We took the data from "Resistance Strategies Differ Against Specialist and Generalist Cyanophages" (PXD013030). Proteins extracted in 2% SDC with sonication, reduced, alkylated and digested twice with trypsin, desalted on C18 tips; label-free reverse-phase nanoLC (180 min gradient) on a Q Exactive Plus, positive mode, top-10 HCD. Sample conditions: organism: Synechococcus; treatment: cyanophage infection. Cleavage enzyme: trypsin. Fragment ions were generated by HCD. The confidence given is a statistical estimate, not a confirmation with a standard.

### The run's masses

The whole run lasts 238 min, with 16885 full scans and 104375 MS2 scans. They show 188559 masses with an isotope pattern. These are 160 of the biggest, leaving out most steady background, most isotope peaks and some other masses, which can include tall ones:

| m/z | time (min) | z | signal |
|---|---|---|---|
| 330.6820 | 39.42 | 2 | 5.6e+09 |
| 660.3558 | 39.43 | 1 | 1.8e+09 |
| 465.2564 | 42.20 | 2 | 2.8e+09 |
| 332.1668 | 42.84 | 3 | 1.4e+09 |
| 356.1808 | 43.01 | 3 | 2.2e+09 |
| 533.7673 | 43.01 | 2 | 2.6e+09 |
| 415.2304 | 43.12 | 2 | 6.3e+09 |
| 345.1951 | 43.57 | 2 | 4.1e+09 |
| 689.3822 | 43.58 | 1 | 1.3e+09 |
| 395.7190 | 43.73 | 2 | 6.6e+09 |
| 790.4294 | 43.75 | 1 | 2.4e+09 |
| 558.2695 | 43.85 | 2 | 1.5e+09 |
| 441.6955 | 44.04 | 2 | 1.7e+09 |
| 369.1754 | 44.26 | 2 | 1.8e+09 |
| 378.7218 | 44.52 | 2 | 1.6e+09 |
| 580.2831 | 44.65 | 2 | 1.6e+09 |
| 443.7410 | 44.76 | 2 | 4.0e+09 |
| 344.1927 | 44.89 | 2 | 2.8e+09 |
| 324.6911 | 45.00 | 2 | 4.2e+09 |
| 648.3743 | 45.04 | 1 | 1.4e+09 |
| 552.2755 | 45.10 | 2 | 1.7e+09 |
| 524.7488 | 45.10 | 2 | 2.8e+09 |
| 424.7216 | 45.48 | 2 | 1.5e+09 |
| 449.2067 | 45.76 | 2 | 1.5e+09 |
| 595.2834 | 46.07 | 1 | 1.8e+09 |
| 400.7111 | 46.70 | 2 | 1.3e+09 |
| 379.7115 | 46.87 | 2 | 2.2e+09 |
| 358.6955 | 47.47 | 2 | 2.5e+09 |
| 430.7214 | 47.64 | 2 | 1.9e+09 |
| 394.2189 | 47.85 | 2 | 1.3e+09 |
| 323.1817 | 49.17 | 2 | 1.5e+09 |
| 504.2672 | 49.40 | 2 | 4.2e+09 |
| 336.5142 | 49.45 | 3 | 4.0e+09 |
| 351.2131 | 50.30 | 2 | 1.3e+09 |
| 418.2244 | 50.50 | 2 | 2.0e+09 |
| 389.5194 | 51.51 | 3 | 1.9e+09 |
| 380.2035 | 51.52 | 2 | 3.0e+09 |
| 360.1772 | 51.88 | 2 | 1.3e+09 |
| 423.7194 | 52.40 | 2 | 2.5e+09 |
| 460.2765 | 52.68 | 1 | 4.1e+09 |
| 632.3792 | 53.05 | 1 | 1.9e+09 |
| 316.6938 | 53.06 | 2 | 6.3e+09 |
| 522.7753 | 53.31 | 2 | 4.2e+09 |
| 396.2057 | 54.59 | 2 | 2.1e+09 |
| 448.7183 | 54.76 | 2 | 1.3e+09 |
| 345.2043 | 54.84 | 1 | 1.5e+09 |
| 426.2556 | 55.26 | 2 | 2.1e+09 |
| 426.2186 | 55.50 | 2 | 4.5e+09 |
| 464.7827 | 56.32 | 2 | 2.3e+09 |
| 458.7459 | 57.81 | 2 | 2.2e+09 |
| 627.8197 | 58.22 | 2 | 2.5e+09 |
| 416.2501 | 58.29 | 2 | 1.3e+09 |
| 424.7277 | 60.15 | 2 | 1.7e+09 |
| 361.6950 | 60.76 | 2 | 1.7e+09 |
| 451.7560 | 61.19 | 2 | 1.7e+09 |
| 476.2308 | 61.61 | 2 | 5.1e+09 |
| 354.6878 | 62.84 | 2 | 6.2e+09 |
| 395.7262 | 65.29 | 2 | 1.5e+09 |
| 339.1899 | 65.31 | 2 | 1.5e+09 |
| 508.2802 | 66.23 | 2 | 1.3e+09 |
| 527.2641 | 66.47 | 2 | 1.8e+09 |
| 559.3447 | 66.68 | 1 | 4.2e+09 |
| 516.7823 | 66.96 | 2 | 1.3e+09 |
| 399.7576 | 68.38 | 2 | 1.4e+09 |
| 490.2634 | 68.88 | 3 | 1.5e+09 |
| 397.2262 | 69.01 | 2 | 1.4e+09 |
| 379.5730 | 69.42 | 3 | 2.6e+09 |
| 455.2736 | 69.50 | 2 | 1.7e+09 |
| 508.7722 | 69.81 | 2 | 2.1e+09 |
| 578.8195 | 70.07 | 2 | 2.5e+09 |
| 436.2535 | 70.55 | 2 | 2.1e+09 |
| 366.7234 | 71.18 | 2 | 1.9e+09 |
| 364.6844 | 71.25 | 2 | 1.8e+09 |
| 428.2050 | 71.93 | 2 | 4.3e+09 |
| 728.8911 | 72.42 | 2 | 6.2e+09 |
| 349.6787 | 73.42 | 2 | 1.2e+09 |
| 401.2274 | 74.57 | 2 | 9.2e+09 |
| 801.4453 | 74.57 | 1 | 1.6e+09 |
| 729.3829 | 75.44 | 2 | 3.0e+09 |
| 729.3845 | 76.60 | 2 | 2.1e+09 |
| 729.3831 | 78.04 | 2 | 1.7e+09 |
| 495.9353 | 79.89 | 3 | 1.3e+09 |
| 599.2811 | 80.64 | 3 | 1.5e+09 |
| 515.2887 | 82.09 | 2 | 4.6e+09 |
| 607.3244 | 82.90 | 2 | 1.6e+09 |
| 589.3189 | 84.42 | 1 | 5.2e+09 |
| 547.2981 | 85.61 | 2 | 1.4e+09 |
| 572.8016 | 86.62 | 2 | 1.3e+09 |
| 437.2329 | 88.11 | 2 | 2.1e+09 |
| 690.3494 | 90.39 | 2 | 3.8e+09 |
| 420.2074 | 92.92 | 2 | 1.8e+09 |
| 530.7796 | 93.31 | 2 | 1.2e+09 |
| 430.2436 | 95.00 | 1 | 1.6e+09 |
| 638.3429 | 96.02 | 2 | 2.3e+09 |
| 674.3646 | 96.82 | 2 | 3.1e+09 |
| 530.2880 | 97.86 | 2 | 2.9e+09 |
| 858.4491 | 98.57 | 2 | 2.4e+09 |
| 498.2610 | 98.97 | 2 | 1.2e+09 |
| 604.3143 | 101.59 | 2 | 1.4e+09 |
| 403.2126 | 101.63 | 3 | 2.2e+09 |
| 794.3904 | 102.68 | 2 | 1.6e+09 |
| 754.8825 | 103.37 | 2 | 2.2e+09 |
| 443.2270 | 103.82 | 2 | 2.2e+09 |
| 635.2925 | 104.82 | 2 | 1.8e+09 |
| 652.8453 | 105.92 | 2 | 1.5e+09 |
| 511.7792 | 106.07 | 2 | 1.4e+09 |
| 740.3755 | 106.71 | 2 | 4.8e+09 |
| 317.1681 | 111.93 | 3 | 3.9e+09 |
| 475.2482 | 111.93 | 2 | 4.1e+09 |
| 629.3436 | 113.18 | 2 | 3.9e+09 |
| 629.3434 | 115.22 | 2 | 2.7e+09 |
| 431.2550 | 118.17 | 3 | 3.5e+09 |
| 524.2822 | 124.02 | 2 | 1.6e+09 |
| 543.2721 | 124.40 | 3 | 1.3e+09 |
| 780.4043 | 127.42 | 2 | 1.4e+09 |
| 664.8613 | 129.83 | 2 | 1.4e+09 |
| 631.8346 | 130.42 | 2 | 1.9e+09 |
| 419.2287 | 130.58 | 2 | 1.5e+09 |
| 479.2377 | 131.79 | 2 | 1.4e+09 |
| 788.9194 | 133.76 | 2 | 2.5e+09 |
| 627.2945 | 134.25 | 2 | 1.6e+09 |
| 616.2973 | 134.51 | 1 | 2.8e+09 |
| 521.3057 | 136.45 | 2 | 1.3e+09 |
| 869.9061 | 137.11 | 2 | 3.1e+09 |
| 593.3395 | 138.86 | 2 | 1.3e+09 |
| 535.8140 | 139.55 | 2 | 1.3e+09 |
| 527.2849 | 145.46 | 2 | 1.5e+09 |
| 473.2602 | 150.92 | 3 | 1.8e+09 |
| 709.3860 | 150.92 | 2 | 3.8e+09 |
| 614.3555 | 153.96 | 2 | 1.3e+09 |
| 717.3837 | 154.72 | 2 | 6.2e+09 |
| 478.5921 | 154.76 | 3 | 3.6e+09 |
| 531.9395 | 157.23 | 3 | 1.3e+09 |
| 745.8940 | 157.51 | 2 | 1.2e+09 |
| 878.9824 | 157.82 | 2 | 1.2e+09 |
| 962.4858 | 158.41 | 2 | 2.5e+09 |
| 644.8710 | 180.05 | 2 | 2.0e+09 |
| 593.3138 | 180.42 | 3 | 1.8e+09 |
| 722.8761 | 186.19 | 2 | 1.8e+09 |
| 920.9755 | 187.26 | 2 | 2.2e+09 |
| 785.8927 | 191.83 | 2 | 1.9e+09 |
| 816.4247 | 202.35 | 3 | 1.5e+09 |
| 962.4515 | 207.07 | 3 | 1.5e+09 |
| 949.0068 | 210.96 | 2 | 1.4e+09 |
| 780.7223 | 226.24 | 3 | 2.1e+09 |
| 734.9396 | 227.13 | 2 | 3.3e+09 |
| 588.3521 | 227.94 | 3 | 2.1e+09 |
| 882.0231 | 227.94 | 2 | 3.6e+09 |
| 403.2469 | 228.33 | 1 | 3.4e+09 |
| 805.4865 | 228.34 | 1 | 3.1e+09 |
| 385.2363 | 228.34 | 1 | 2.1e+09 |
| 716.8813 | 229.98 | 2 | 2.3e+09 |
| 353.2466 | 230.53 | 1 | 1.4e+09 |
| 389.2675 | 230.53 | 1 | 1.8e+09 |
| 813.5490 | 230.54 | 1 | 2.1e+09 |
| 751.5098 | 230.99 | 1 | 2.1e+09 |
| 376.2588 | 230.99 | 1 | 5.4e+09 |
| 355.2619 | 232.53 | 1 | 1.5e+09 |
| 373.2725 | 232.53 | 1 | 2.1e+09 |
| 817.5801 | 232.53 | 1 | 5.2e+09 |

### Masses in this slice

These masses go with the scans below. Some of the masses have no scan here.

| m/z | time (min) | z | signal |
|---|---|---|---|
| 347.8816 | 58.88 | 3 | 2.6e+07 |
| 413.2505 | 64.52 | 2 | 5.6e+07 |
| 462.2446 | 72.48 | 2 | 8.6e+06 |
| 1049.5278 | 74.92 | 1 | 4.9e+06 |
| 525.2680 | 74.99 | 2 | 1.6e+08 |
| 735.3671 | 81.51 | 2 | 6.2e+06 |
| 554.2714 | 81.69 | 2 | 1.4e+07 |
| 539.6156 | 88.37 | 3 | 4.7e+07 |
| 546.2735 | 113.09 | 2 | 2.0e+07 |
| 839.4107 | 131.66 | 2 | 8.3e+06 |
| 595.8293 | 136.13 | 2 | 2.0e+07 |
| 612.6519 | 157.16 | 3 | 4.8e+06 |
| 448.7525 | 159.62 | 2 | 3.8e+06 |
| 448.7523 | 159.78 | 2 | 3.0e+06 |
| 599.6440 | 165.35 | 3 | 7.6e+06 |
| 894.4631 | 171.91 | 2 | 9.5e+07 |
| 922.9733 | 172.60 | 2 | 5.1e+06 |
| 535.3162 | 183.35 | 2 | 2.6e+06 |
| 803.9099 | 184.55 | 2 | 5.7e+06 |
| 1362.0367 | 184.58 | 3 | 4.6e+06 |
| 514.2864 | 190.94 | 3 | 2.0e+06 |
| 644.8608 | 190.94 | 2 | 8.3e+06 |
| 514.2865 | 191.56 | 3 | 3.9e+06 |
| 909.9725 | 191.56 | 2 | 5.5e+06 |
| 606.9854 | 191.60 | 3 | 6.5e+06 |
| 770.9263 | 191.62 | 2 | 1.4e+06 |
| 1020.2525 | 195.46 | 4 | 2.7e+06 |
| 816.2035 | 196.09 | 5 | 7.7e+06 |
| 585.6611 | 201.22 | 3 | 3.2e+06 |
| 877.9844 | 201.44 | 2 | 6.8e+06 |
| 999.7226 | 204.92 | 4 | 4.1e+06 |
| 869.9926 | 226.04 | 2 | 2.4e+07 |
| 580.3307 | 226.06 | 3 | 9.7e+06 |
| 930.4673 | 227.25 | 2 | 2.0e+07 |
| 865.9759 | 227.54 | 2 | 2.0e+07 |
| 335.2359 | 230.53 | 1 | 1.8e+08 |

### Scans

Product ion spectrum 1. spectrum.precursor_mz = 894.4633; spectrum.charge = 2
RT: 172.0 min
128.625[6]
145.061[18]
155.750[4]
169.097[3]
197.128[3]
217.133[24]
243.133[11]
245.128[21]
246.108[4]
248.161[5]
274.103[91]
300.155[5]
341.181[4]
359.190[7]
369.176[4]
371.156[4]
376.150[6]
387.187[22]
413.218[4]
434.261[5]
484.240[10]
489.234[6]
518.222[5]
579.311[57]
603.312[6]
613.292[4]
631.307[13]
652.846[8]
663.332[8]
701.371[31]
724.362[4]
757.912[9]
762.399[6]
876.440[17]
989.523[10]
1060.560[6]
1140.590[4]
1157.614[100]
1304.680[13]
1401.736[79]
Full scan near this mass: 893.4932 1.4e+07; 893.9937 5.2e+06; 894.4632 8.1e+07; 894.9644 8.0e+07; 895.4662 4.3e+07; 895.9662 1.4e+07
Candidate: SGELPFPAINVNDSVTK [0.99]
Annotation: 1157.614 = y11 | 274.103 = b3 | 1401.736 = y13 | 579.311 = y11++ | 701.371 = y13++ | 217.133 = internal-PF-CO | 387.187 = b4 | 245.128 = internal-PF | 145.061 = b2 | 876.440 = y8 | 631.307 = b6 | 1304.680 = y12 | 243.133 = internal-EL | 484.240 = b5 | 989.523 = y9 | 757.912 = y14++ | 663.332 = y6 | 652.846 = y12++ | 359.190 = a4 | 1060.560 = y10 | 603.312 = a6 | 762.399 = y7 | 434.261 = y4 | 248.161 = y2 | 300.155 = internal-GEL | 1140.590 = y11-NH3 | 413.218 = internal-PFPA | 613.292 = b6-H2O | 369.176 = b4-H2O | 246.108 = a3 | 169.097 = internal-PA

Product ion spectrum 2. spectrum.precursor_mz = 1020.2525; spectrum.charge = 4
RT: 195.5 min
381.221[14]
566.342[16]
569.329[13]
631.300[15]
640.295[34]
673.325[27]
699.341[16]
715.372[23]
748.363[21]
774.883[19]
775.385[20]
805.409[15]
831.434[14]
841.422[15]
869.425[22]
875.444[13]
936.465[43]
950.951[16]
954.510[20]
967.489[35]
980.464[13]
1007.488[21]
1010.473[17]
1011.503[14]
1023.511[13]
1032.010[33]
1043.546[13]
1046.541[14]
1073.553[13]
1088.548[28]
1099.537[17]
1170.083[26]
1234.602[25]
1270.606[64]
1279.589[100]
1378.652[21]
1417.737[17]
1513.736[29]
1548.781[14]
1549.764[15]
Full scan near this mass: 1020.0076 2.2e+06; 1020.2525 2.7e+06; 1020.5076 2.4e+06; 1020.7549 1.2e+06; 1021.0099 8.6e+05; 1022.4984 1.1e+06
Candidate: VQHITFDLSGGDPQLEYIEGQSIGIVPEGEDAN[Deamidated]GKPHK with an M+2 precursor [0.90]
Annotation: 1279.589 = y12 | 1270.606 = b12 | 967.489 = y19++ | 640.295 = y12++ | 1032.010 = y20++ | 1088.548 = y21++ | 1170.083 = y22++ | 1234.602 = y23++ | 869.425 = b16++ | 748.363 = b14++ | 1378.652 = y13 | 1007.488 = b18++ | 954.510 = b8 | 775.385 = y15++ isotope | 774.883 = y15++ | 566.342 = y5 | 950.951 = b17++ | 631.300 = y12-H2O++ | 841.422 = b7 | 831.434 = y16++ | 1548.781 = y15 | 381.221 = y3 | 1023.511 = b9-H2O

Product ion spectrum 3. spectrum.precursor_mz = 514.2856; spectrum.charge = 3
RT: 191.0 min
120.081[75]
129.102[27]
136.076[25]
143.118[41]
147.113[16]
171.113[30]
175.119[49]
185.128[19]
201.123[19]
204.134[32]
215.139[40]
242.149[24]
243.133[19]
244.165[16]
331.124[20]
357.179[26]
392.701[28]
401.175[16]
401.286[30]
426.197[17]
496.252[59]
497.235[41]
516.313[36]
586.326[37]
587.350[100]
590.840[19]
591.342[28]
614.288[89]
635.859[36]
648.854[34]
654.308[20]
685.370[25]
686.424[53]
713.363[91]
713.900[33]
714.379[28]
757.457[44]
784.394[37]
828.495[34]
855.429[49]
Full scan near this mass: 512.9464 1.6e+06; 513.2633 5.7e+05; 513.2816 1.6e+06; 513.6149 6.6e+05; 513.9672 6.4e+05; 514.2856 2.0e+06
Candidate: RDGDLGVAAVADLLR [0.99]
Annotation: 587.350 = y5 | 713.363 = b7 | 614.288 = b6 | 686.424 = y6 | 175.119 = y1 | 855.429 = b9 | 757.457 = y7 | 143.118 = internal-LG-CO | 784.394 = b8 | 516.313 = y4 | 828.495 = y8 | 171.113 = internal-LG | 401.286 = y3 | 392.701 = b8++ | 357.179 = b7++ | 242.149 = internal-VAA

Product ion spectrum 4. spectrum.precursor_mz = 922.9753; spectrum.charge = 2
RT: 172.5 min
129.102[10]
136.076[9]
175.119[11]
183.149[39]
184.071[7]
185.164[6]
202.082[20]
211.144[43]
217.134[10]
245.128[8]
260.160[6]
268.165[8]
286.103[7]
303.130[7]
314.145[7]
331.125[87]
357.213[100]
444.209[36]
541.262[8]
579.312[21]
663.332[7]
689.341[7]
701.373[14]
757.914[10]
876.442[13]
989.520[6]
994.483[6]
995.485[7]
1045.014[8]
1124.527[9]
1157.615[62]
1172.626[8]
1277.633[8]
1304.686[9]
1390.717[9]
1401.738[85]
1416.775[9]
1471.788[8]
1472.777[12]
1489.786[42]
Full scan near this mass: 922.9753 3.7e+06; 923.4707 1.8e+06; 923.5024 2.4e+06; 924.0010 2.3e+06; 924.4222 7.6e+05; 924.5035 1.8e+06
Compared with scan 1, the neutral mass is about 57.02 Da heavier. Recurring here: scan 1's y8, y9, y11, y11++, y12, y13, y13++ and y14++. Moved by the same mass: scan 1's b2 to 202.082, b3 to 331.125, b4 to 444.209, b5 to 541.262.
Candidate: [Carbamidomethyl]-SGELPFPAINVNDSVTK [0.70]
Annotation: 331.125 = b3 | 1401.738 = y13 | 1157.615 = y11 | 211.144 = internal-LP | 183.149 = internal-LP-CO | 444.209 = b4 | 579.312 = y11++ | 202.082 = b2 | 701.373 = y13++ | 876.442 = y8 | 129.102 = y1-H2O | 757.914 = y14++ | 217.134 = internal-PF-CO | 1304.686 = y12 | 541.262 = b5 | 245.128 = internal-PF | 663.332 = y6 | 303.130 = a3 | 184.071 = b2-H2O | 989.520 = y9

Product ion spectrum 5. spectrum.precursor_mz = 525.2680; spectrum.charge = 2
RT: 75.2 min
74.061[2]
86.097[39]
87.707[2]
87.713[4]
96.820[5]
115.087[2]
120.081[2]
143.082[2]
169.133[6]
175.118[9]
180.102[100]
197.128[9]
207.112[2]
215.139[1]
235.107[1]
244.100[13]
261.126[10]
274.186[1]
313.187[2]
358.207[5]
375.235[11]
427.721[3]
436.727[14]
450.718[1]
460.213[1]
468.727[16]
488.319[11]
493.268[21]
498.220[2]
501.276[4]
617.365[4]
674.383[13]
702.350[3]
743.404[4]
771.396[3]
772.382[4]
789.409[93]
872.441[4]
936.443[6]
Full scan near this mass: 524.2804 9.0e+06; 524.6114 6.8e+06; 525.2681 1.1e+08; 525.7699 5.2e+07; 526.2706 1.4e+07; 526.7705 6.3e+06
Candidate: LM[Oxidation]N[Deamidated]GEITVR [0.99]
Annotation: 789.409 = y7 | 86.097 = immonium L/I | 493.268 = precursor-CH4SO++ | 468.727 = y8++ | 436.727 = y8-CH4SO++ | 674.383 = y6 | 375.235 = y3 | 488.319 = y4 | 261.126 = b2 | 197.128 = b2-CH4SO | 175.118 = y1 | 936.443 = y8 | 358.207 = y3-NH3 | 772.382 = y7-NH3 | 617.365 = y5 | 872.441 = y8-CH4SO | 771.396 = y7-H2O | 74.061 = immonium T | 498.220 = b5-CH4SO | 274.186 = y2 | 215.139 = internal-IT | 460.213 = y8-NH3++

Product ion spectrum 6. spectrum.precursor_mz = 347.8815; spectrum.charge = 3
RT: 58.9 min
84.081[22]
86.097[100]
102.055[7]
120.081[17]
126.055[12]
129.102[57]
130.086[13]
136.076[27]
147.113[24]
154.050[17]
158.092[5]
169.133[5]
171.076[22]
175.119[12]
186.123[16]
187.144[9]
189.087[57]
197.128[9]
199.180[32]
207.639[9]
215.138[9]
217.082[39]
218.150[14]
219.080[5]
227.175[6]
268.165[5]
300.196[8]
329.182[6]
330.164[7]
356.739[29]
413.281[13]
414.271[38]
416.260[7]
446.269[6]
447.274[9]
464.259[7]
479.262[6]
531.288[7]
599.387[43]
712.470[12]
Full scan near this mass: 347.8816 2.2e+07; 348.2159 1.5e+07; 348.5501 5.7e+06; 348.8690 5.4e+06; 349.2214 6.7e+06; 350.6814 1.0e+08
Candidate: SELLGKPVAK [0.99]
Annotation: 86.097 = immonium L/I | 129.102 = y1-H2O | 189.087 = a2 | 599.387 = y6 | 217.082 = b2 | 414.271 = y4 | 199.180 = internal-LL-CO | 356.739 = y7++ | 147.113 = y1 | 84.081 = immonium K-NH3 | 186.123 = internal-GK | 218.150 = y2 | 130.086 = y1-NH3 | 413.281 = y8++ | 712.470 = y7 | 207.639 = y4++ | 197.128 = internal-PV | 300.196 = y6++ | 330.164 = b3 | 102.055 = immonium E | 227.175 = internal-LL | 169.133 = internal-PV-CO | 268.165 = internal-PVA

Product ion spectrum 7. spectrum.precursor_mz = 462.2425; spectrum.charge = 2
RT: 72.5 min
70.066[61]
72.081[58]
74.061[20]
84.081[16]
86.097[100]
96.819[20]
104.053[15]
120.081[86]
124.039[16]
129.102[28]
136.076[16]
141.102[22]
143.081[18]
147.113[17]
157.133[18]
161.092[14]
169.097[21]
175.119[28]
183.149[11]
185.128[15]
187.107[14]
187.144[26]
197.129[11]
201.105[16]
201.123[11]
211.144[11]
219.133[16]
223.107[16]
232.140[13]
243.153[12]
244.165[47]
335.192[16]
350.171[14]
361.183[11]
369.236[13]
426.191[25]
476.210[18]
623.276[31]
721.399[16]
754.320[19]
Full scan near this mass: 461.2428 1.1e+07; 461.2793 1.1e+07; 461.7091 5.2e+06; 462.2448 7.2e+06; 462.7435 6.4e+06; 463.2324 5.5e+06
Candidate: FNDLVTSK [0.85]
Annotation: 86.097 = immonium L/I | 120.081 = immonium F | 72.081 = immonium V | 129.102 = y1-H2O | 74.061 = immonium T | 147.113 = y1 | 335.192 = y3 | 84.081 = immonium K-NH3

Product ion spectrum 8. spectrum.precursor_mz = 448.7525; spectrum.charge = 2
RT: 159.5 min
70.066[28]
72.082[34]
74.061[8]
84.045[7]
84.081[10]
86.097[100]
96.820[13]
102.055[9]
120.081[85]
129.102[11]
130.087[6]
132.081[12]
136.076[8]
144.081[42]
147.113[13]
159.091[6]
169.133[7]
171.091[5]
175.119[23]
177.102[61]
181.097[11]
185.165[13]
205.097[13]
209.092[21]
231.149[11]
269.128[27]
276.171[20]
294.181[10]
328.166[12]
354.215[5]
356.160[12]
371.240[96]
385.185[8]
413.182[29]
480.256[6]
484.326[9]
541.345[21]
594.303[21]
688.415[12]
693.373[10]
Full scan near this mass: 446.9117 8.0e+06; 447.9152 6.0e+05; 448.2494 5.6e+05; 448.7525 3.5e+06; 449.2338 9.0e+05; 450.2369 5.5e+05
Candidate: [Gln->pyro-Glu]-QPFGLPVR [0.99]
Annotation: 86.097 = immonium L/I | 371.240 = y3 | 120.081 = immonium F | 177.102 = internal-FG-CO | 72.082 = immonium V | 413.182 = b4 | 70.066 = immonium P | 175.119 = y1 | 209.092 = b2 | 541.345 = y5 | 205.097 = internal-FG | 688.415 = y6 | 356.160 = b3 | 328.166 = a3 | 181.097 = a2 | 484.326 = y4 | 385.185 = a4 | 84.045 = a1 | 354.215 = y3-NH3

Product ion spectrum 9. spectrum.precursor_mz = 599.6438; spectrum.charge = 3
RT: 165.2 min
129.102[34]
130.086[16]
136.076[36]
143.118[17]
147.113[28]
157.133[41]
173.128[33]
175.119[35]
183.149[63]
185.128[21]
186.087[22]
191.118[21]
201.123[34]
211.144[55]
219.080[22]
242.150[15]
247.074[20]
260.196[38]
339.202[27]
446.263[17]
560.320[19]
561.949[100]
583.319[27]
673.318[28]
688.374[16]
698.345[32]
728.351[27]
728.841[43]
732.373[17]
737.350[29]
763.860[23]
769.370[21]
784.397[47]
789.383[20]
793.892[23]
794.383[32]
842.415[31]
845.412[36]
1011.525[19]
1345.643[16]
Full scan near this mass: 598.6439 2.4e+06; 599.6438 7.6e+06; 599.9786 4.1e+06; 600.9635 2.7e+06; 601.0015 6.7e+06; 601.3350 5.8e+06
Candidate: IPLQSLDNAFDHGELK [0.99]
Annotation: 561.949 = y15+++ | 183.149 = a2 | 211.144 = b2 | 728.841 = y13-NH3++ | 260.196 = y2 | 845.412 = y7 | 201.123 = internal-SL | 129.102 = y1-H2O | 173.128 = internal-SL-CO | 698.345 = y6 | 842.415 = y15++ | 737.350 = y13++ | 673.318 = y12++ | 147.113 = y1 | 728.351 = y13-H2O++ | 339.202 = internal-PLQ | 583.319 = y5 | 793.892 = y14++ | 186.087 = internal-NA | 769.370 = b14++ | 446.263 = y4 | 130.086 = y1-NH3 | 1345.643 = y12 | 242.150 = internal-LQ

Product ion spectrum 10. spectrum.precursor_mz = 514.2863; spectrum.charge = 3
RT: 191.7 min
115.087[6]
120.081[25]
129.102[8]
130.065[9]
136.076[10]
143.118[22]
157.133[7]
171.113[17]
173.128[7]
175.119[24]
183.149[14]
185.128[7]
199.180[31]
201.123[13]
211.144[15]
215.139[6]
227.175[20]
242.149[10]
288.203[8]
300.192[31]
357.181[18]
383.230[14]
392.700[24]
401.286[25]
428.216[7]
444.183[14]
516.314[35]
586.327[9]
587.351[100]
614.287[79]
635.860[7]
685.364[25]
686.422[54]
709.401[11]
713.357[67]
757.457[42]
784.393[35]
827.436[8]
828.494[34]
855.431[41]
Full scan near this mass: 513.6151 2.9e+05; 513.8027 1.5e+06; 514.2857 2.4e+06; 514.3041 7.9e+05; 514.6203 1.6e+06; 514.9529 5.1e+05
The same precursor as scan 3. Recurring here: scan 3's b9, y1, y3, y4, y5, y6, y7 and y8.
Candidate: RDGDLGVAAVADLLR [0.99]
Annotation: 587.351 = y5 | 614.287 = b6 | 713.357 = b7 | 686.422 = y6 | 757.457 = y7 | 855.431 = b9 | 784.393 = b8 | 516.314 = y4 | 828.494 = y8 | 199.180 = internal-LL-CO | 401.286 = y3 | 685.364 = a7 | 175.119 = y1 | 392.700 = b8++ | 143.118 = internal-LG-CO | 227.175 = internal-LL | 357.181 = b7++ | 171.113 = internal-LG | 444.183 = b4 | 242.149 = internal-VAA | 827.436 = a9 | 288.203 = y2 | 428.216 = b9++

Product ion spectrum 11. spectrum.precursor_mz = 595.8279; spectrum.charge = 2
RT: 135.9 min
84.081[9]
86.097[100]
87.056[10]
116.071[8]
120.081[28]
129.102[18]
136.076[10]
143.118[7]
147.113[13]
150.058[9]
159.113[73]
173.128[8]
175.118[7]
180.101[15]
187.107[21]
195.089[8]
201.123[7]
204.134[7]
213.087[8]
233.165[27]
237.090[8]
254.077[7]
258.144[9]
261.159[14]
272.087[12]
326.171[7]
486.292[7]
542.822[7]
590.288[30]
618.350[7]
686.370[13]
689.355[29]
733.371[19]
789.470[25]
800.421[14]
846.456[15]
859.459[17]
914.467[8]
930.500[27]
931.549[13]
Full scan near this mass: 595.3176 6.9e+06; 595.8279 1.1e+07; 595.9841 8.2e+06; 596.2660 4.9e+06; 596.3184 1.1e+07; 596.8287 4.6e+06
Candidate: LFAGLVGASEAR [0.90]
Annotation: 86.097 = immonium L/I | 590.288 = y6 | 689.355 = y7 | 120.081 = immonium F | 930.500 = y10 | 233.165 = a2 | 859.459 = y9 | 261.159 = b2 | 175.118 = y1

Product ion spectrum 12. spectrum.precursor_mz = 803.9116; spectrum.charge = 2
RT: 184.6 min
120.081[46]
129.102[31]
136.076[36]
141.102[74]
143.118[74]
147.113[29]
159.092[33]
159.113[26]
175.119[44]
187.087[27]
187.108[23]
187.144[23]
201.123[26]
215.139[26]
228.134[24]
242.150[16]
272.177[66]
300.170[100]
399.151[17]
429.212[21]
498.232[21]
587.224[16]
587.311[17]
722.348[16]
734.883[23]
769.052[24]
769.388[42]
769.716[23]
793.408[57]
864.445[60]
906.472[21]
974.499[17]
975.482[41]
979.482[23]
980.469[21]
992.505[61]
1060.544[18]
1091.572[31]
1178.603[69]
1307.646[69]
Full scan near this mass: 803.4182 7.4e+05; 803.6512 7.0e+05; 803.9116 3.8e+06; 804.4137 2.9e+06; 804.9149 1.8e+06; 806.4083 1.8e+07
Candidate: LWESVQAGFEDVVK [0.99]
Annotation: 300.170 = b2 | 1307.646 = y12 | 1178.603 = y11 | 272.177 = a2 | 992.505 = y9 | 864.445 = y8 | 793.408 = y7 | 120.081 = immonium F | 975.482 = y9-NH3 | 159.092 = immonium W | 129.102 = y1-H2O | 1091.572 = y10 | 147.113 = y1 | 159.113 = internal-SV-CO | 228.134 = internal-VQ | 187.108 = internal-SV | 498.232 = b4-H2O | 429.212 = b3 | 974.499 = y9-H2O

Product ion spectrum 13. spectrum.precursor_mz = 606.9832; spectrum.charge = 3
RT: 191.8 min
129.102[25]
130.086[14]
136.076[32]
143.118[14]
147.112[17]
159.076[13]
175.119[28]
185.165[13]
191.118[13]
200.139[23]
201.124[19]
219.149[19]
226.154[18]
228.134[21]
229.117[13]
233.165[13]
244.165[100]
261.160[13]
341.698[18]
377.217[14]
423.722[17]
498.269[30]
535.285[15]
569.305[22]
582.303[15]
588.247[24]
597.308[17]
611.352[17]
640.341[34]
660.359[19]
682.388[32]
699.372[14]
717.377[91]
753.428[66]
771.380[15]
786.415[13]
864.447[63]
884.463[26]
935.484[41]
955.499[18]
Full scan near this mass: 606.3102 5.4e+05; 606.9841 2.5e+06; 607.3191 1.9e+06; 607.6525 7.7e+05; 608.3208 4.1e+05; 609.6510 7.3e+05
Candidate: IGGAQAIAAMAFGTESVPK [0.99]
Annotation: 244.165 = y2 | 717.377 = y7 | 753.428 = b9 | 864.447 = y8 | 935.484 = y9 | 682.388 = b8 | 498.269 = b6 | 884.463 = b10 | 129.102 = y1-H2O | 200.139 = a3 | 228.134 = b3 | 660.359 = y6 | 226.154 = y2-H2O | 955.499 = b11 | 611.352 = b7 | 423.722 = y8-H2O++ | 147.112 = y1 | 130.086 = y1-NH3 | 143.118 = a2 | 699.372 = y7-H2O | 159.076 = internal-GT

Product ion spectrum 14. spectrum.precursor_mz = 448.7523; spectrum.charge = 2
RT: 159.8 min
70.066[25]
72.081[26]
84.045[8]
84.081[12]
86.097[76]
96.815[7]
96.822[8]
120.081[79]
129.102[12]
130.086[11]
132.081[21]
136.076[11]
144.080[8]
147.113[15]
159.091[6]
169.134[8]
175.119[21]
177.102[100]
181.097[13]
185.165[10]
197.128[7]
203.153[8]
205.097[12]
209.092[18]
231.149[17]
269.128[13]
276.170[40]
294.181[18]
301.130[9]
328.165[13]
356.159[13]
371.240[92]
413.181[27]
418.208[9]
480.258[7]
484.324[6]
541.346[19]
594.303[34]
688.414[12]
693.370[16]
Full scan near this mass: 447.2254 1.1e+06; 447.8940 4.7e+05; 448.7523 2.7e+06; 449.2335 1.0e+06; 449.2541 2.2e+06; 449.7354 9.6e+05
The same precursor as scan 8 and at about the same time. The peaks in common include scan 8's b2, b3, b4, y1, y3, y4, y5 and y6.
Candidate: [Gln->pyro-Glu]-QPFGLPVR [0.99]
Annotation: 177.102 = internal-FG-CO | 371.240 = y3 | 120.081 = immonium F | 86.097 = immonium L/I | 413.181 = b4 | 72.081 = immonium V | 70.066 = immonium P | 175.119 = y1 | 541.346 = y5 | 209.092 = b2 | 328.165 = a3 | 356.159 = b3 | 181.097 = a2 | 688.414 = y6 | 205.097 = internal-FG | 169.134 = internal-PV-CO | 84.045 = a1 | 197.128 = internal-PV | 484.324 = y4

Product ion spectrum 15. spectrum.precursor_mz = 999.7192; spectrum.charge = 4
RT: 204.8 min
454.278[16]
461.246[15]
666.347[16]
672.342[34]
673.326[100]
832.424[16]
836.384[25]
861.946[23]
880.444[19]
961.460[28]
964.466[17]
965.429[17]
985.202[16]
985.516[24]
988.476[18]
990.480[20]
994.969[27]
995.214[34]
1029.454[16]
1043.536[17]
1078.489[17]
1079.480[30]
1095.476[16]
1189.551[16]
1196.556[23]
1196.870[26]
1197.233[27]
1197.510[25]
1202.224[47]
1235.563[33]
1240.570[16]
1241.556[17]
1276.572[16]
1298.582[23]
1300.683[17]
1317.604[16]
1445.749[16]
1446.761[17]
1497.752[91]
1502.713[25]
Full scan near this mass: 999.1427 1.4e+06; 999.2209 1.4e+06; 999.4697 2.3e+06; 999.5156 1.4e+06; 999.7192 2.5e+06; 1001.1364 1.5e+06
Candidate: FNKPGATLVDHYTYVVMGDGCNQEGIASEACSLAGHLK [0.35]
Annotation: 672.342 = b12++ | 995.214 = precursor-H2O++++ | 988.476 = b18-H2O++ | 1043.536 = b10 | 454.278 = y4 | 1276.572 = y25++

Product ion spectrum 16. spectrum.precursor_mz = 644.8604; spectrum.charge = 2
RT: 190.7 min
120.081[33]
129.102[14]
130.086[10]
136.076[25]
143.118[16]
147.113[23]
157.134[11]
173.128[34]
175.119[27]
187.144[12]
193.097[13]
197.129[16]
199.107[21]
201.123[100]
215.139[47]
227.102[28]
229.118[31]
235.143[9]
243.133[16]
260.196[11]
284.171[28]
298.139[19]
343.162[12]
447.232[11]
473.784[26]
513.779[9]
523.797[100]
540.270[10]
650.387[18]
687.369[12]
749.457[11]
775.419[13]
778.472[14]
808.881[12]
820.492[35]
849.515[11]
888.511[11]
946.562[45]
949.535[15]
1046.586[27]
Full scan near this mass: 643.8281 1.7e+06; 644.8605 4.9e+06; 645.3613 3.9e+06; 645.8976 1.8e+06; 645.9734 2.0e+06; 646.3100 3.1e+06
Candidate: DLNPAYELLLK [0.99]
Annotation: 201.123 = a2 | 946.562 = y8 | 229.118 = b2 | 473.784 = y8++ | 136.076 = immonium Y | 147.113 = y1 | 778.472 = y6 | 129.102 = y1-H2O | 687.369 = internal-PAYELL | 343.162 = b3 | 849.515 = y7 | 260.196 = y2 | 130.086 = y1-NH3

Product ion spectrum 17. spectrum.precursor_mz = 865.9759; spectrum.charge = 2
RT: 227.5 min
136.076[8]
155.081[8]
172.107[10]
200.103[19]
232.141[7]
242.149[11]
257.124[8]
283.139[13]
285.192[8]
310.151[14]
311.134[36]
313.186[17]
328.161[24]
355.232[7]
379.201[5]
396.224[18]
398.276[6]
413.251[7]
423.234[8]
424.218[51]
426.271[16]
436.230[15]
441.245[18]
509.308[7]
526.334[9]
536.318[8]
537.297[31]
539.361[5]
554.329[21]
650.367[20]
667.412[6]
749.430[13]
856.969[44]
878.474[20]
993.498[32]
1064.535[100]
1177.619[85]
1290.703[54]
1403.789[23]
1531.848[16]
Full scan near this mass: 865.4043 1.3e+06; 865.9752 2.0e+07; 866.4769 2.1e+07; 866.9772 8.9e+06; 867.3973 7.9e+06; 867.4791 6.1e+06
Candidate: QAGALLIADEVLTGFGR [0.99]
Annotation: 1064.535 = y10 | 1177.619 = y11 | 1290.703 = y12 | 424.218 = b5-NH3 | 856.969 = precursor-H2O++ | 311.134 = b4-NH3 | 993.498 = y9 | 537.297 = b6-NH3 | 328.161 = b4 | 1403.789 = y13 | 554.329 = b6 | 650.367 = y6 | 878.474 = y8 | 200.103 = b2 | 441.245 = b5 | 313.186 = internal-AGAL | 1531.848 = y15 | 436.230 = y4 | 310.151 = b4-H2O | 749.430 = y7 | 242.149 = internal-GAL | 172.107 = a2 | 526.334 = a6 | 257.124 = b3 | 423.234 = b5-H2O | 536.318 = b6-H2O | 232.141 = y2 | 355.232 = internal-GALL | 413.251 = a5 | 667.412 = b7

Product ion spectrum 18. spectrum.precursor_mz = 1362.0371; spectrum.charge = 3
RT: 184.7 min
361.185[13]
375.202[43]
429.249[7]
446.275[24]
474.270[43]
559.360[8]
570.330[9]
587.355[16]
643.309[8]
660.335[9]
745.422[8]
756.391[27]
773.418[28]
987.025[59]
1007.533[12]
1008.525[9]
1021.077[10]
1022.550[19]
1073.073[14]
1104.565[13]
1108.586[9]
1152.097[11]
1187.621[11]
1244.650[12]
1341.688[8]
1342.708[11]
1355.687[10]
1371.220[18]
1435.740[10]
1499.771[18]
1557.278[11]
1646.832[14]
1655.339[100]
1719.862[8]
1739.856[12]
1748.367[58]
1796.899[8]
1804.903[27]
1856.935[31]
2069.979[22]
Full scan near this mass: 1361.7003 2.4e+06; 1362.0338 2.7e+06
Candidate: IFNVLGEPVDEQGPVNASATAPIH[Oxidation]RDAPNLTELETKPK [0.05] / IFNVLGEPVDEQGPVNASATAP[Oxidation]IHRDAPNLTELETKPK [0.05] / IFNVLGEPVDEQGPVNASATAPIHRDAP[Oxidation]NLTELETKPK [0.05] / IFNVLGEPVDEQGP[Oxidation]VNASATAPIHRDAPNLTELETKPK [0.05]
Annotation, assuming the first: 474.270 = b4 | 375.202 = b3 | 1856.935 = b35++ | 773.418 = b7 | 756.391 = b7-NH3 | 446.275 = a4 | 587.355 = b5 | 361.185 = internal-FNV | 570.330 = b5-NH3 | 745.422 = a7 | 559.360 = a5 | 1796.899 = y34-H2O++

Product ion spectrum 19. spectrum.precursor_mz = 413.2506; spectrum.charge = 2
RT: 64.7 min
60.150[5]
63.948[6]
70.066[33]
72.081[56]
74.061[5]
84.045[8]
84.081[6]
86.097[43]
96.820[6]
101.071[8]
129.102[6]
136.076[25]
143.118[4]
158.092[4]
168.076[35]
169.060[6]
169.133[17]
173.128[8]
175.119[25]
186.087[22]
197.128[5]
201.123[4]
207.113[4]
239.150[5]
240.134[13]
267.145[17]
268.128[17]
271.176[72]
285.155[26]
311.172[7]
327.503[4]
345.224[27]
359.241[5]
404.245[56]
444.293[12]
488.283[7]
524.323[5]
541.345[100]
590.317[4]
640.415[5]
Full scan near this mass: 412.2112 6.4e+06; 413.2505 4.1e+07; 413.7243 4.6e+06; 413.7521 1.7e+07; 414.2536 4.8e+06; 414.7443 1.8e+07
Candidate: QGVPVAVR [0.99]
Annotation: 541.345 = y5 | 271.176 = y5++ | 72.081 = immonium V | 404.245 = precursor-H2O++ | 168.076 = b2-H2O | 70.066 = immonium P | 345.224 = y3 | 285.155 = b3 | 175.119 = y1 | 186.087 = b2 | 268.128 = b3-NH3 | 169.133 = internal-VP-CO | 267.145 = b3-H2O | 444.293 = y4 | 84.045 = immonium Q-NH3 | 101.071 = a1 | 169.060 = b2-NH3 | 197.128 = internal-VP | 524.323 = y5-NH3 | 640.415 = y6 | 158.092 = a2

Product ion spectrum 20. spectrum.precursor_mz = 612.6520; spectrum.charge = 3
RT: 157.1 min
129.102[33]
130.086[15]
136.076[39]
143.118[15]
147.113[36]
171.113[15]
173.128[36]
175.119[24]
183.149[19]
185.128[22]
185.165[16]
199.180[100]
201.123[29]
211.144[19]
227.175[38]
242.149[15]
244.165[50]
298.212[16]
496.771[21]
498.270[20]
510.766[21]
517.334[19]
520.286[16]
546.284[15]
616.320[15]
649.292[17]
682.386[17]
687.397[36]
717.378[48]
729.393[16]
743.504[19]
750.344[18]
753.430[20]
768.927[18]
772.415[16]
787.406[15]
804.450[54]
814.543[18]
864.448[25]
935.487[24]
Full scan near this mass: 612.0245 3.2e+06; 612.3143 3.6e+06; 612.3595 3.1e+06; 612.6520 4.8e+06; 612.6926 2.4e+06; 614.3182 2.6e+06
Candidate: IGGAQAIAAM[Oxidation]AFGTESVPK with an M+1 precursor [0.99]
Annotation: 244.165 = y2 | 717.378 = y7 | 147.113 = y1 | 129.102 = y1-H2O | 864.448 = y8 | 935.487 = y9 | 498.270 = b6 | 753.430 = b9 | 682.386 = b8 | 143.118 = a2 | 130.086 = y1-NH3 | 171.113 = b2

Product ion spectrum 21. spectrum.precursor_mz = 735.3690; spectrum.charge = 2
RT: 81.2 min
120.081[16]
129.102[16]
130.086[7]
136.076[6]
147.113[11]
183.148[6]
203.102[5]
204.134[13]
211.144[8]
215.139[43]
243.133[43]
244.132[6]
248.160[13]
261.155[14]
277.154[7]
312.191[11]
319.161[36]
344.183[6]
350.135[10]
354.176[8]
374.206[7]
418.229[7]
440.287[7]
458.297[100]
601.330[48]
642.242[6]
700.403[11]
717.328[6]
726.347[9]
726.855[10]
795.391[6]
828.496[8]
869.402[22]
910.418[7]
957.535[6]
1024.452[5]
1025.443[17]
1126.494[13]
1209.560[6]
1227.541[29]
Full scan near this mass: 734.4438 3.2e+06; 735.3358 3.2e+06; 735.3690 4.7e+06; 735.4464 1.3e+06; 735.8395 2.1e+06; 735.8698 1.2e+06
Candidate: FSDYEKVPGSVNK [0.99]
Annotation: 601.330 = y6 | 869.402 = b7 | 129.102 = y1-H2O | 120.081 = immonium F | 261.155 = y2 | 147.113 = y1 | 700.403 = y7 | 726.855 = precursor-NH3++ | 350.135 = b3 | 828.496 = y8 | 130.086 = y1-NH3 | 642.242 = b5 | 136.076 = immonium Y | 957.535 = y9 | 244.132 = y2-NH3

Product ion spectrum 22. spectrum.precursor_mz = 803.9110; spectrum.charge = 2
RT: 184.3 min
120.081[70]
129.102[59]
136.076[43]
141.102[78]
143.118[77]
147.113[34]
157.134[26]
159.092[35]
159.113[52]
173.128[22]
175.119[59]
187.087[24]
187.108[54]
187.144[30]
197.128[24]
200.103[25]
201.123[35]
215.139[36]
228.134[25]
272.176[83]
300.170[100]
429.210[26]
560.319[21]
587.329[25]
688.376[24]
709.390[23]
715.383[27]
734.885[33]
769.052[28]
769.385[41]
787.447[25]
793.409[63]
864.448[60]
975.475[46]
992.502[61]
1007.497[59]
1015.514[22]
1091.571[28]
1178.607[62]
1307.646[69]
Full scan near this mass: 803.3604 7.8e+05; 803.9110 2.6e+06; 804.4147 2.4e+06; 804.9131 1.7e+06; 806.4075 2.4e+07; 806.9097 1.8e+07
The same precursor as scan 12 and at about the same time. The peaks in common include that scan's b3, y1, y7, y8, y9, y10, y11 and y12.
Candidate: LWESVQAGFEDVVK [0.99]
Annotation: 300.170 = b2 | 272.176 = a2 | 120.081 = immonium F | 1307.646 = y12 | 793.409 = y7 | 1178.607 = y11 | 992.502 = y9 | 864.448 = y8 | 129.102 = y1-H2O | 187.108 = internal-SV | 159.113 = internal-SV-CO | 975.475 = y9-NH3 | 159.092 = immonium W | 147.113 = y1 | 1091.571 = y10 | 429.210 = b3 | 228.134 = internal-VQ | 200.103 = internal-QA

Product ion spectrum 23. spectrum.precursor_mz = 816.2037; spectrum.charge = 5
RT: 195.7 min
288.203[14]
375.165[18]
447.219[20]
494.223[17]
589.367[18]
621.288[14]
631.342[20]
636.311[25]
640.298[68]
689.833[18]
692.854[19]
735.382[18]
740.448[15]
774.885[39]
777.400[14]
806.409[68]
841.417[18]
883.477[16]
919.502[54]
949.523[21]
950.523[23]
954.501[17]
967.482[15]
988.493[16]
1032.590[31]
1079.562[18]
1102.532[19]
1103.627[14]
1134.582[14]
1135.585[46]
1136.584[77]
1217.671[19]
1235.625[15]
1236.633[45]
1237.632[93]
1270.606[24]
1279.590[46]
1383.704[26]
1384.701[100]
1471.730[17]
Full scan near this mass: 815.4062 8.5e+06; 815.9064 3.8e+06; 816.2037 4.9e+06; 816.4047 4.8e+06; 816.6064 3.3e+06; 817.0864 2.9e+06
Candidate: VQHITFDLSGGDPQLEYIEGQSIGIVPEGEDAN[Deamidated]GKPHK with an M+1 precursor [0.45]
Annotation: 640.298 = y12++ | 1279.590 = y12 | 774.885 = y15++ | 1270.606 = b12 | 689.833 = y13++ | 735.382 = y7-NH3 | 841.417 = b7 | 954.501 = b8 | 967.482 = y19++

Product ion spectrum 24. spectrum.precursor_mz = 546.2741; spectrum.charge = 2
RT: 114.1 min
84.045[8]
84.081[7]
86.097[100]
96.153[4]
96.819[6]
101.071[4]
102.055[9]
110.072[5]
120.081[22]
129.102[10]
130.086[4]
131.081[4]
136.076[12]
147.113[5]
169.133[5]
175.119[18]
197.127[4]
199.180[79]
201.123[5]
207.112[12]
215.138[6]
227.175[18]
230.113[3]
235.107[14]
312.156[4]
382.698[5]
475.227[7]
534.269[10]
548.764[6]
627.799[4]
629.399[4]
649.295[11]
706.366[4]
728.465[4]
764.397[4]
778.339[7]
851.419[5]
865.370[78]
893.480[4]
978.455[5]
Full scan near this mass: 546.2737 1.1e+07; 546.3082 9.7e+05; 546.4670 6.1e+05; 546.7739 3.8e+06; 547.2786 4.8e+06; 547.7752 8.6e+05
Candidate: LISEDMLDR [0.99]
Annotation: 86.097 = immonium L/I | 199.180 = a2 | 865.370 = y7 | 175.119 = y1 | 227.175 = b2 | 649.295 = y5 | 534.269 = y4 | 102.055 = immonium E | 84.045 = immonium E-H2O | 778.339 = y6 | 978.455 = y8 | 201.123 = internal-IS

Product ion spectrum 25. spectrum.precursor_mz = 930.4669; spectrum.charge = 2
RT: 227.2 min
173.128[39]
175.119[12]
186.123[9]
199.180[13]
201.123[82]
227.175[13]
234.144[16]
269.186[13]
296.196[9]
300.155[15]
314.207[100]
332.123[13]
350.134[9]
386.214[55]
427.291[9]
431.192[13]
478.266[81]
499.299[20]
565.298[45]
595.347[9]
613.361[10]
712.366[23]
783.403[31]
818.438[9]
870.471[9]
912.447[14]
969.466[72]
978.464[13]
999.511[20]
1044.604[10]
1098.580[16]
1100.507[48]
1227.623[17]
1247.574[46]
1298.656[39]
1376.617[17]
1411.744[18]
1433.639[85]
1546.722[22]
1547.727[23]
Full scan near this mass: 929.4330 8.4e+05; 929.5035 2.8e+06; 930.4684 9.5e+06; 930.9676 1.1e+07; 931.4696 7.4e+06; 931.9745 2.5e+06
Candidate: FDSVIAEVEEELLPNR [0.90]
Annotation: 386.214 = y3 | 1298.656 = y11 | 499.299 = y4 | 999.511 = y8 | 1411.744 = y12 | 1227.623 = y10 | 1098.580 = y9 | 300.155 = internal-AEV | 332.123 = b3-H2O | 431.192 = b4-H2O | 175.119 = y1 | 350.134 = b3 | 870.471 = y7

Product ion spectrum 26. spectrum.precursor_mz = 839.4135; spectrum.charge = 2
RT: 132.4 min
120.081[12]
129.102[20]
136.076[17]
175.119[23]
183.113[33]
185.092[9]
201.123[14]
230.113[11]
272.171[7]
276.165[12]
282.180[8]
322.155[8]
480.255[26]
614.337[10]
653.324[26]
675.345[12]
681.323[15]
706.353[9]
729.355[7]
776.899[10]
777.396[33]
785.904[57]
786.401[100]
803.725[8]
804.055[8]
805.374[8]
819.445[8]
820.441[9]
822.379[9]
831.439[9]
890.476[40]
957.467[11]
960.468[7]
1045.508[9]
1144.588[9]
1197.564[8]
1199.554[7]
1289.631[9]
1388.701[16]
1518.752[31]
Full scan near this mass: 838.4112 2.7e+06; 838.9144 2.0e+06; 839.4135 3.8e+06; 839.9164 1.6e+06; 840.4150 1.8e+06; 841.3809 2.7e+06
Candidate: unidentified

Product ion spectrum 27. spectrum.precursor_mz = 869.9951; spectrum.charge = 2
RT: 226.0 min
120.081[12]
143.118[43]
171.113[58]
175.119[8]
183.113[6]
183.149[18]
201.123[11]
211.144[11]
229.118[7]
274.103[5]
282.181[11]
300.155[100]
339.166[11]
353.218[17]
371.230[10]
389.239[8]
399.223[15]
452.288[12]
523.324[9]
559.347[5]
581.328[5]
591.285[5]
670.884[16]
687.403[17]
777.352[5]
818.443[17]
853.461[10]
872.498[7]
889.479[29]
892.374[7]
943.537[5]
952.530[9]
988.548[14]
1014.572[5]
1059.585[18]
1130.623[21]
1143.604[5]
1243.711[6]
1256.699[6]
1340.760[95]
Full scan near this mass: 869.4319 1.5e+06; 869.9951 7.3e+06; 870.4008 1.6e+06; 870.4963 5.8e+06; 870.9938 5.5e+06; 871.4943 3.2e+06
Candidate: GIEVPIAAVAMGAAVIEK [0.99]
Annotation: 300.155 = b3 | 1340.760 = y14 | 171.113 = b2 | 143.118 = a2 | 889.479 = y9 | 1130.623 = y12 | 1059.585 = y11 | 183.149 = internal-PI-CO | 687.403 = y7 | 818.443 = y8 | 353.218 = internal-PIAA | 670.884 = y14++ | 399.223 = b4 | 988.548 = y10 | 452.288 = internal-PIAAV | 282.181 = internal-PIA | 211.144 = internal-PI | 201.123 = internal-EV-CO | 371.230 = y3-H2O | 523.324 = internal-PIAAVA | 389.239 = y3 | 229.118 = internal-EV | 1243.711 = y13 | 559.347 = y5

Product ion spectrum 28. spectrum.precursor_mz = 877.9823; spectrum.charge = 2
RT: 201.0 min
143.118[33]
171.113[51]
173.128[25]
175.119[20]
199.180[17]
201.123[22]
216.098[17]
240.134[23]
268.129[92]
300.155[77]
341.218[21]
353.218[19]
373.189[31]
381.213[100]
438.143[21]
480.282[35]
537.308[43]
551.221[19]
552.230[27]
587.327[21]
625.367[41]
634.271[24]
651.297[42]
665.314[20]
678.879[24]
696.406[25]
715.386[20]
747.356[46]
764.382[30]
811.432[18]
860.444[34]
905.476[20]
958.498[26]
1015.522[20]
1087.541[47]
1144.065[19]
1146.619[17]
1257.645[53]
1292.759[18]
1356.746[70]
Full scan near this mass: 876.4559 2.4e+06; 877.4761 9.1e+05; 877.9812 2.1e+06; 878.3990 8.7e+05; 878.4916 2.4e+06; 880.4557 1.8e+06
Against scan 27, this peptide measures about 15.97 Da heavier. Shared peaks include scan 27's b2 and b3. Moved by the same mass, divided by the ion's charge: that scan's y12 to 1146.619, y14 to 1356.746, y14++ to 678.879.
Candidate: GIEVPIAAVAM[Oxidation]GAAVIEK [0.90]
Annotation: 381.213 = b4-H2O | 300.155 = b3 | 1356.746 = y14 | 171.113 = b2 | 143.118 = a2 | 678.879 = y14++ | 905.476 = y9 | 353.218 = internal-PIAA | 1292.759 = y14-CH4SO | 1146.619 = y12

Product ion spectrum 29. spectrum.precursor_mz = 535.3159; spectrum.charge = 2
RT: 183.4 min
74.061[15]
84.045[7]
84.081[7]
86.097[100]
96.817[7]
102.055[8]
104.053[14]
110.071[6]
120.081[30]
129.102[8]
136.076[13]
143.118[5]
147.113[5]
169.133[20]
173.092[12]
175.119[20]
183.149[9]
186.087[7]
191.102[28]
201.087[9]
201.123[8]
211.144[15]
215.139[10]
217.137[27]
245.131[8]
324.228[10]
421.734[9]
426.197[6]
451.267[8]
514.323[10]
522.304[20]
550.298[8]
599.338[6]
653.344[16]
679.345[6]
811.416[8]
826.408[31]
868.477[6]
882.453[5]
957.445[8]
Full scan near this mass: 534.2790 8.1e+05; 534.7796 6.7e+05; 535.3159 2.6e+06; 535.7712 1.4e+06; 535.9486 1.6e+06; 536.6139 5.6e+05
Candidate: ANSLGIPIITA [0.65]
Annotation: 86.097 = immonium L/I | 191.102 = y2 | 74.061 = immonium T | 173.092 = y2-H2O | 324.228 = internal-IPI | 514.323 = y5 | 186.087 = b2 | 426.197 = b5-NH3

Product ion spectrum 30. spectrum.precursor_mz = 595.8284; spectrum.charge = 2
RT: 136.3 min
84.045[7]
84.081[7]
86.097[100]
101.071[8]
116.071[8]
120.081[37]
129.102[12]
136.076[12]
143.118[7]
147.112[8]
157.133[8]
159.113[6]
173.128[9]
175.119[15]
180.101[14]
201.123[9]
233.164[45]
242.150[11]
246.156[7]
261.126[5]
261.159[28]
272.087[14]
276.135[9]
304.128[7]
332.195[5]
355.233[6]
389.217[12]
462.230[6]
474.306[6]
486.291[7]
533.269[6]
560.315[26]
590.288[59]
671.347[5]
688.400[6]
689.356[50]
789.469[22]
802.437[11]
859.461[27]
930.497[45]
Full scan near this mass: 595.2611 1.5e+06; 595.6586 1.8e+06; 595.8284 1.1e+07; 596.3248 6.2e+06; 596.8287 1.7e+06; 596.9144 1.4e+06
The same precursor as scan 11 and at about the same time. Recurring here: scan 11's b2, y1, y6, y7, y9 and y10.
Candidate: LFAGLVGASEAR [0.99]
Annotation: 86.097 = immonium L/I | 590.288 = y6 | 689.356 = y7 | 233.164 = a2 | 930.497 = y10 | 120.081 = immonium F | 261.159 = b2 | 859.461 = y9 | 175.119 = y1 | 389.217 = b4 | 242.150 = internal-AGL | 802.437 = y8 | 276.135 = internal-FAG | 84.045 = immonium E-H2O | 246.156 = y2 | 533.269 = y5 | 462.230 = y4 | 332.195 = b3 | 671.347 = y7-H2O

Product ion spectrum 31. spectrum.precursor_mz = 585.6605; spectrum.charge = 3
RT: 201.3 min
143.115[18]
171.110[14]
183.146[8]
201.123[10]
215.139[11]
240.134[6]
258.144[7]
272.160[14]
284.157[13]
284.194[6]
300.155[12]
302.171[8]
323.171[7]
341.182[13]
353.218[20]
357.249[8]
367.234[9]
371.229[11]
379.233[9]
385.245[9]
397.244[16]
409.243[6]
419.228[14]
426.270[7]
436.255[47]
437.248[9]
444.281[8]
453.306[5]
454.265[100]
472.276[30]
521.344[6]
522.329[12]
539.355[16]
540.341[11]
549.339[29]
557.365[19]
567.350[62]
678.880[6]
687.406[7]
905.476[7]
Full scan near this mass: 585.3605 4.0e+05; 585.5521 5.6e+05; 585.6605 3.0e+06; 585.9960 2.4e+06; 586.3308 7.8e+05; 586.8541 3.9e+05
Same neutral mass as scan 28, at another charge and at about the same time. The peaks in common include that scan's b3, y9 and y14++.
Candidate: GIEVPIAAVAM[Oxidation]GAAVIEK [0.90]
Annotation: 272.160 = a3 | 300.155 = b3 | 371.229 = y3-H2O | 905.476 = y9 | 258.144 = y2-H2O | 687.406 = y7 | 678.880 = y14++

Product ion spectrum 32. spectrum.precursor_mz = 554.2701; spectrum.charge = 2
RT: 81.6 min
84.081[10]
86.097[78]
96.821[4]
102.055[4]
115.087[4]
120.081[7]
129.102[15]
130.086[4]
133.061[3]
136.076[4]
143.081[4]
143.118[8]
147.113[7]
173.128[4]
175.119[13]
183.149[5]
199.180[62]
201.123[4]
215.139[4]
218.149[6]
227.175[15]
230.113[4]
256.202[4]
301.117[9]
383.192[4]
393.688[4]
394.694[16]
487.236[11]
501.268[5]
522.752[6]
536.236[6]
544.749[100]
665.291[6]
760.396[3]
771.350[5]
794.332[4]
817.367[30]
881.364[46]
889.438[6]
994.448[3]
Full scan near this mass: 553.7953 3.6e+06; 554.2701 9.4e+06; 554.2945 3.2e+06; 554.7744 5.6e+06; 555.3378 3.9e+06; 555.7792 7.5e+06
Compared with scan 24, the neutral mass is about 15.99 Da heavier. Recurring here: scan 24's b2 and y1. Shifted by that mass: that scan's y5 to 665.291, y6 to 794.332, y7 to 881.364, y8 to 994.448.
Candidate: LISEDM[Oxidation]LDR [0.99]
Annotation: 86.097 = immonium L/I | 199.180 = a2 | 881.364 = y7 | 817.367 = y7-CH4SO | 227.175 = b2 | 175.119 = y1 | 665.291 = y5 | 102.055 = immonium E | 794.332 = y6 | 201.123 = internal-IS | 173.128 = internal-IS-CO | 994.448 = y8

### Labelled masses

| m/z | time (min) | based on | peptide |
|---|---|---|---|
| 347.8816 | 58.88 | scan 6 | SELLGKPVAK |
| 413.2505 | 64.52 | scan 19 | QGVPVAVR |
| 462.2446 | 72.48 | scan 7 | FNDLVTSK |
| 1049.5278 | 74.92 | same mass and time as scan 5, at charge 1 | LM[Oxidation]N[Deamidated]GEITVR |
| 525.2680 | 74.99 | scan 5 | LM[Oxidation]N[Deamidated]GEITVR |
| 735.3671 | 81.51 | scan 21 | FSDYEKVPGSVNK |
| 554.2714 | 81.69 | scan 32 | LISEDM[Oxidation]LDR |
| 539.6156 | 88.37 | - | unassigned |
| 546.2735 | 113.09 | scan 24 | LISEDMLDR |
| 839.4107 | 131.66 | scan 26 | unassigned |
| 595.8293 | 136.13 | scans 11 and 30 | LFAGLVGASEAR |
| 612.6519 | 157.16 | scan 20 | IGGAQAIAAM[Oxidation]AFGTESVPK with an M+1 precursor |
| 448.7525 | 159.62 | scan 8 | [Gln->pyro-Glu]-QPFGLPVR |
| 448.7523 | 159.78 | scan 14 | [Gln->pyro-Glu]-QPFGLPVR |
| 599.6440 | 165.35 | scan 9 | IPLQSLDNAFDHGELK |
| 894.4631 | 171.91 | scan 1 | SGELPFPAINVNDSVTK |
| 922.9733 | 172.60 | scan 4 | [Carbamidomethyl]-SGELPFPAINVNDSVTK (uncertain) |
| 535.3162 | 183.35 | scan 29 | ANSLGIPIITA (uncertain) |
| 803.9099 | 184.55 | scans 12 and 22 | LWESVQAGFEDVVK |
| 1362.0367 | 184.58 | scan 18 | IFNVLGEPVDEQGPVNASATAPIH[Oxidation]RDAPNLTELETKPK (only a guess) |
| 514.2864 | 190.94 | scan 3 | RDGDLGVAAVADLLR |
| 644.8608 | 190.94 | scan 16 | DLNPAYELLLK |
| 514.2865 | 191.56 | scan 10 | RDGDLGVAAVADLLR |
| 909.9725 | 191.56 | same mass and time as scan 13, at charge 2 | IGGAQAIAAMAFGTESVPK |
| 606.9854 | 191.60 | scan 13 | IGGAQAIAAMAFGTESVPK |
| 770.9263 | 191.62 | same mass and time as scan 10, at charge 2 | RDGDLGVAAVADLLR |
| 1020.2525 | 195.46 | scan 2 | VQHITFDLSGGDPQLEYIEGQSIGIVPEGEDAN[Deamidated]GKPHK with an M+2 precursor |
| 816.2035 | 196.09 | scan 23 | VQHITFDLSGGDPQLEYIEGQSIGIVPEGEDAN[Deamidated]GKPHK with an M+1 precursor (only a guess) |
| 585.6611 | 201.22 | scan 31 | GIEVPIAAVAM[Oxidation]GAAVIEK |
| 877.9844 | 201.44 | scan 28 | GIEVPIAAVAM[Oxidation]GAAVIEK |
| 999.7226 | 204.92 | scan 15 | FNKPGATLVDHYTYVVMGDGCNQEGIASEACSLAGHLK (only a guess) |
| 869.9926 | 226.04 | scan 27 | GIEVPIAAVAMGAAVIEK |
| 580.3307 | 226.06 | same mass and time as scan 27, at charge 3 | GIEVPIAAVAMGAAVIEK |
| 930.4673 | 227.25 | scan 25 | FDSVIAEVEEELLPNR |
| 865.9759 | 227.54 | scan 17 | QAGALLIADEVLTGFGR |
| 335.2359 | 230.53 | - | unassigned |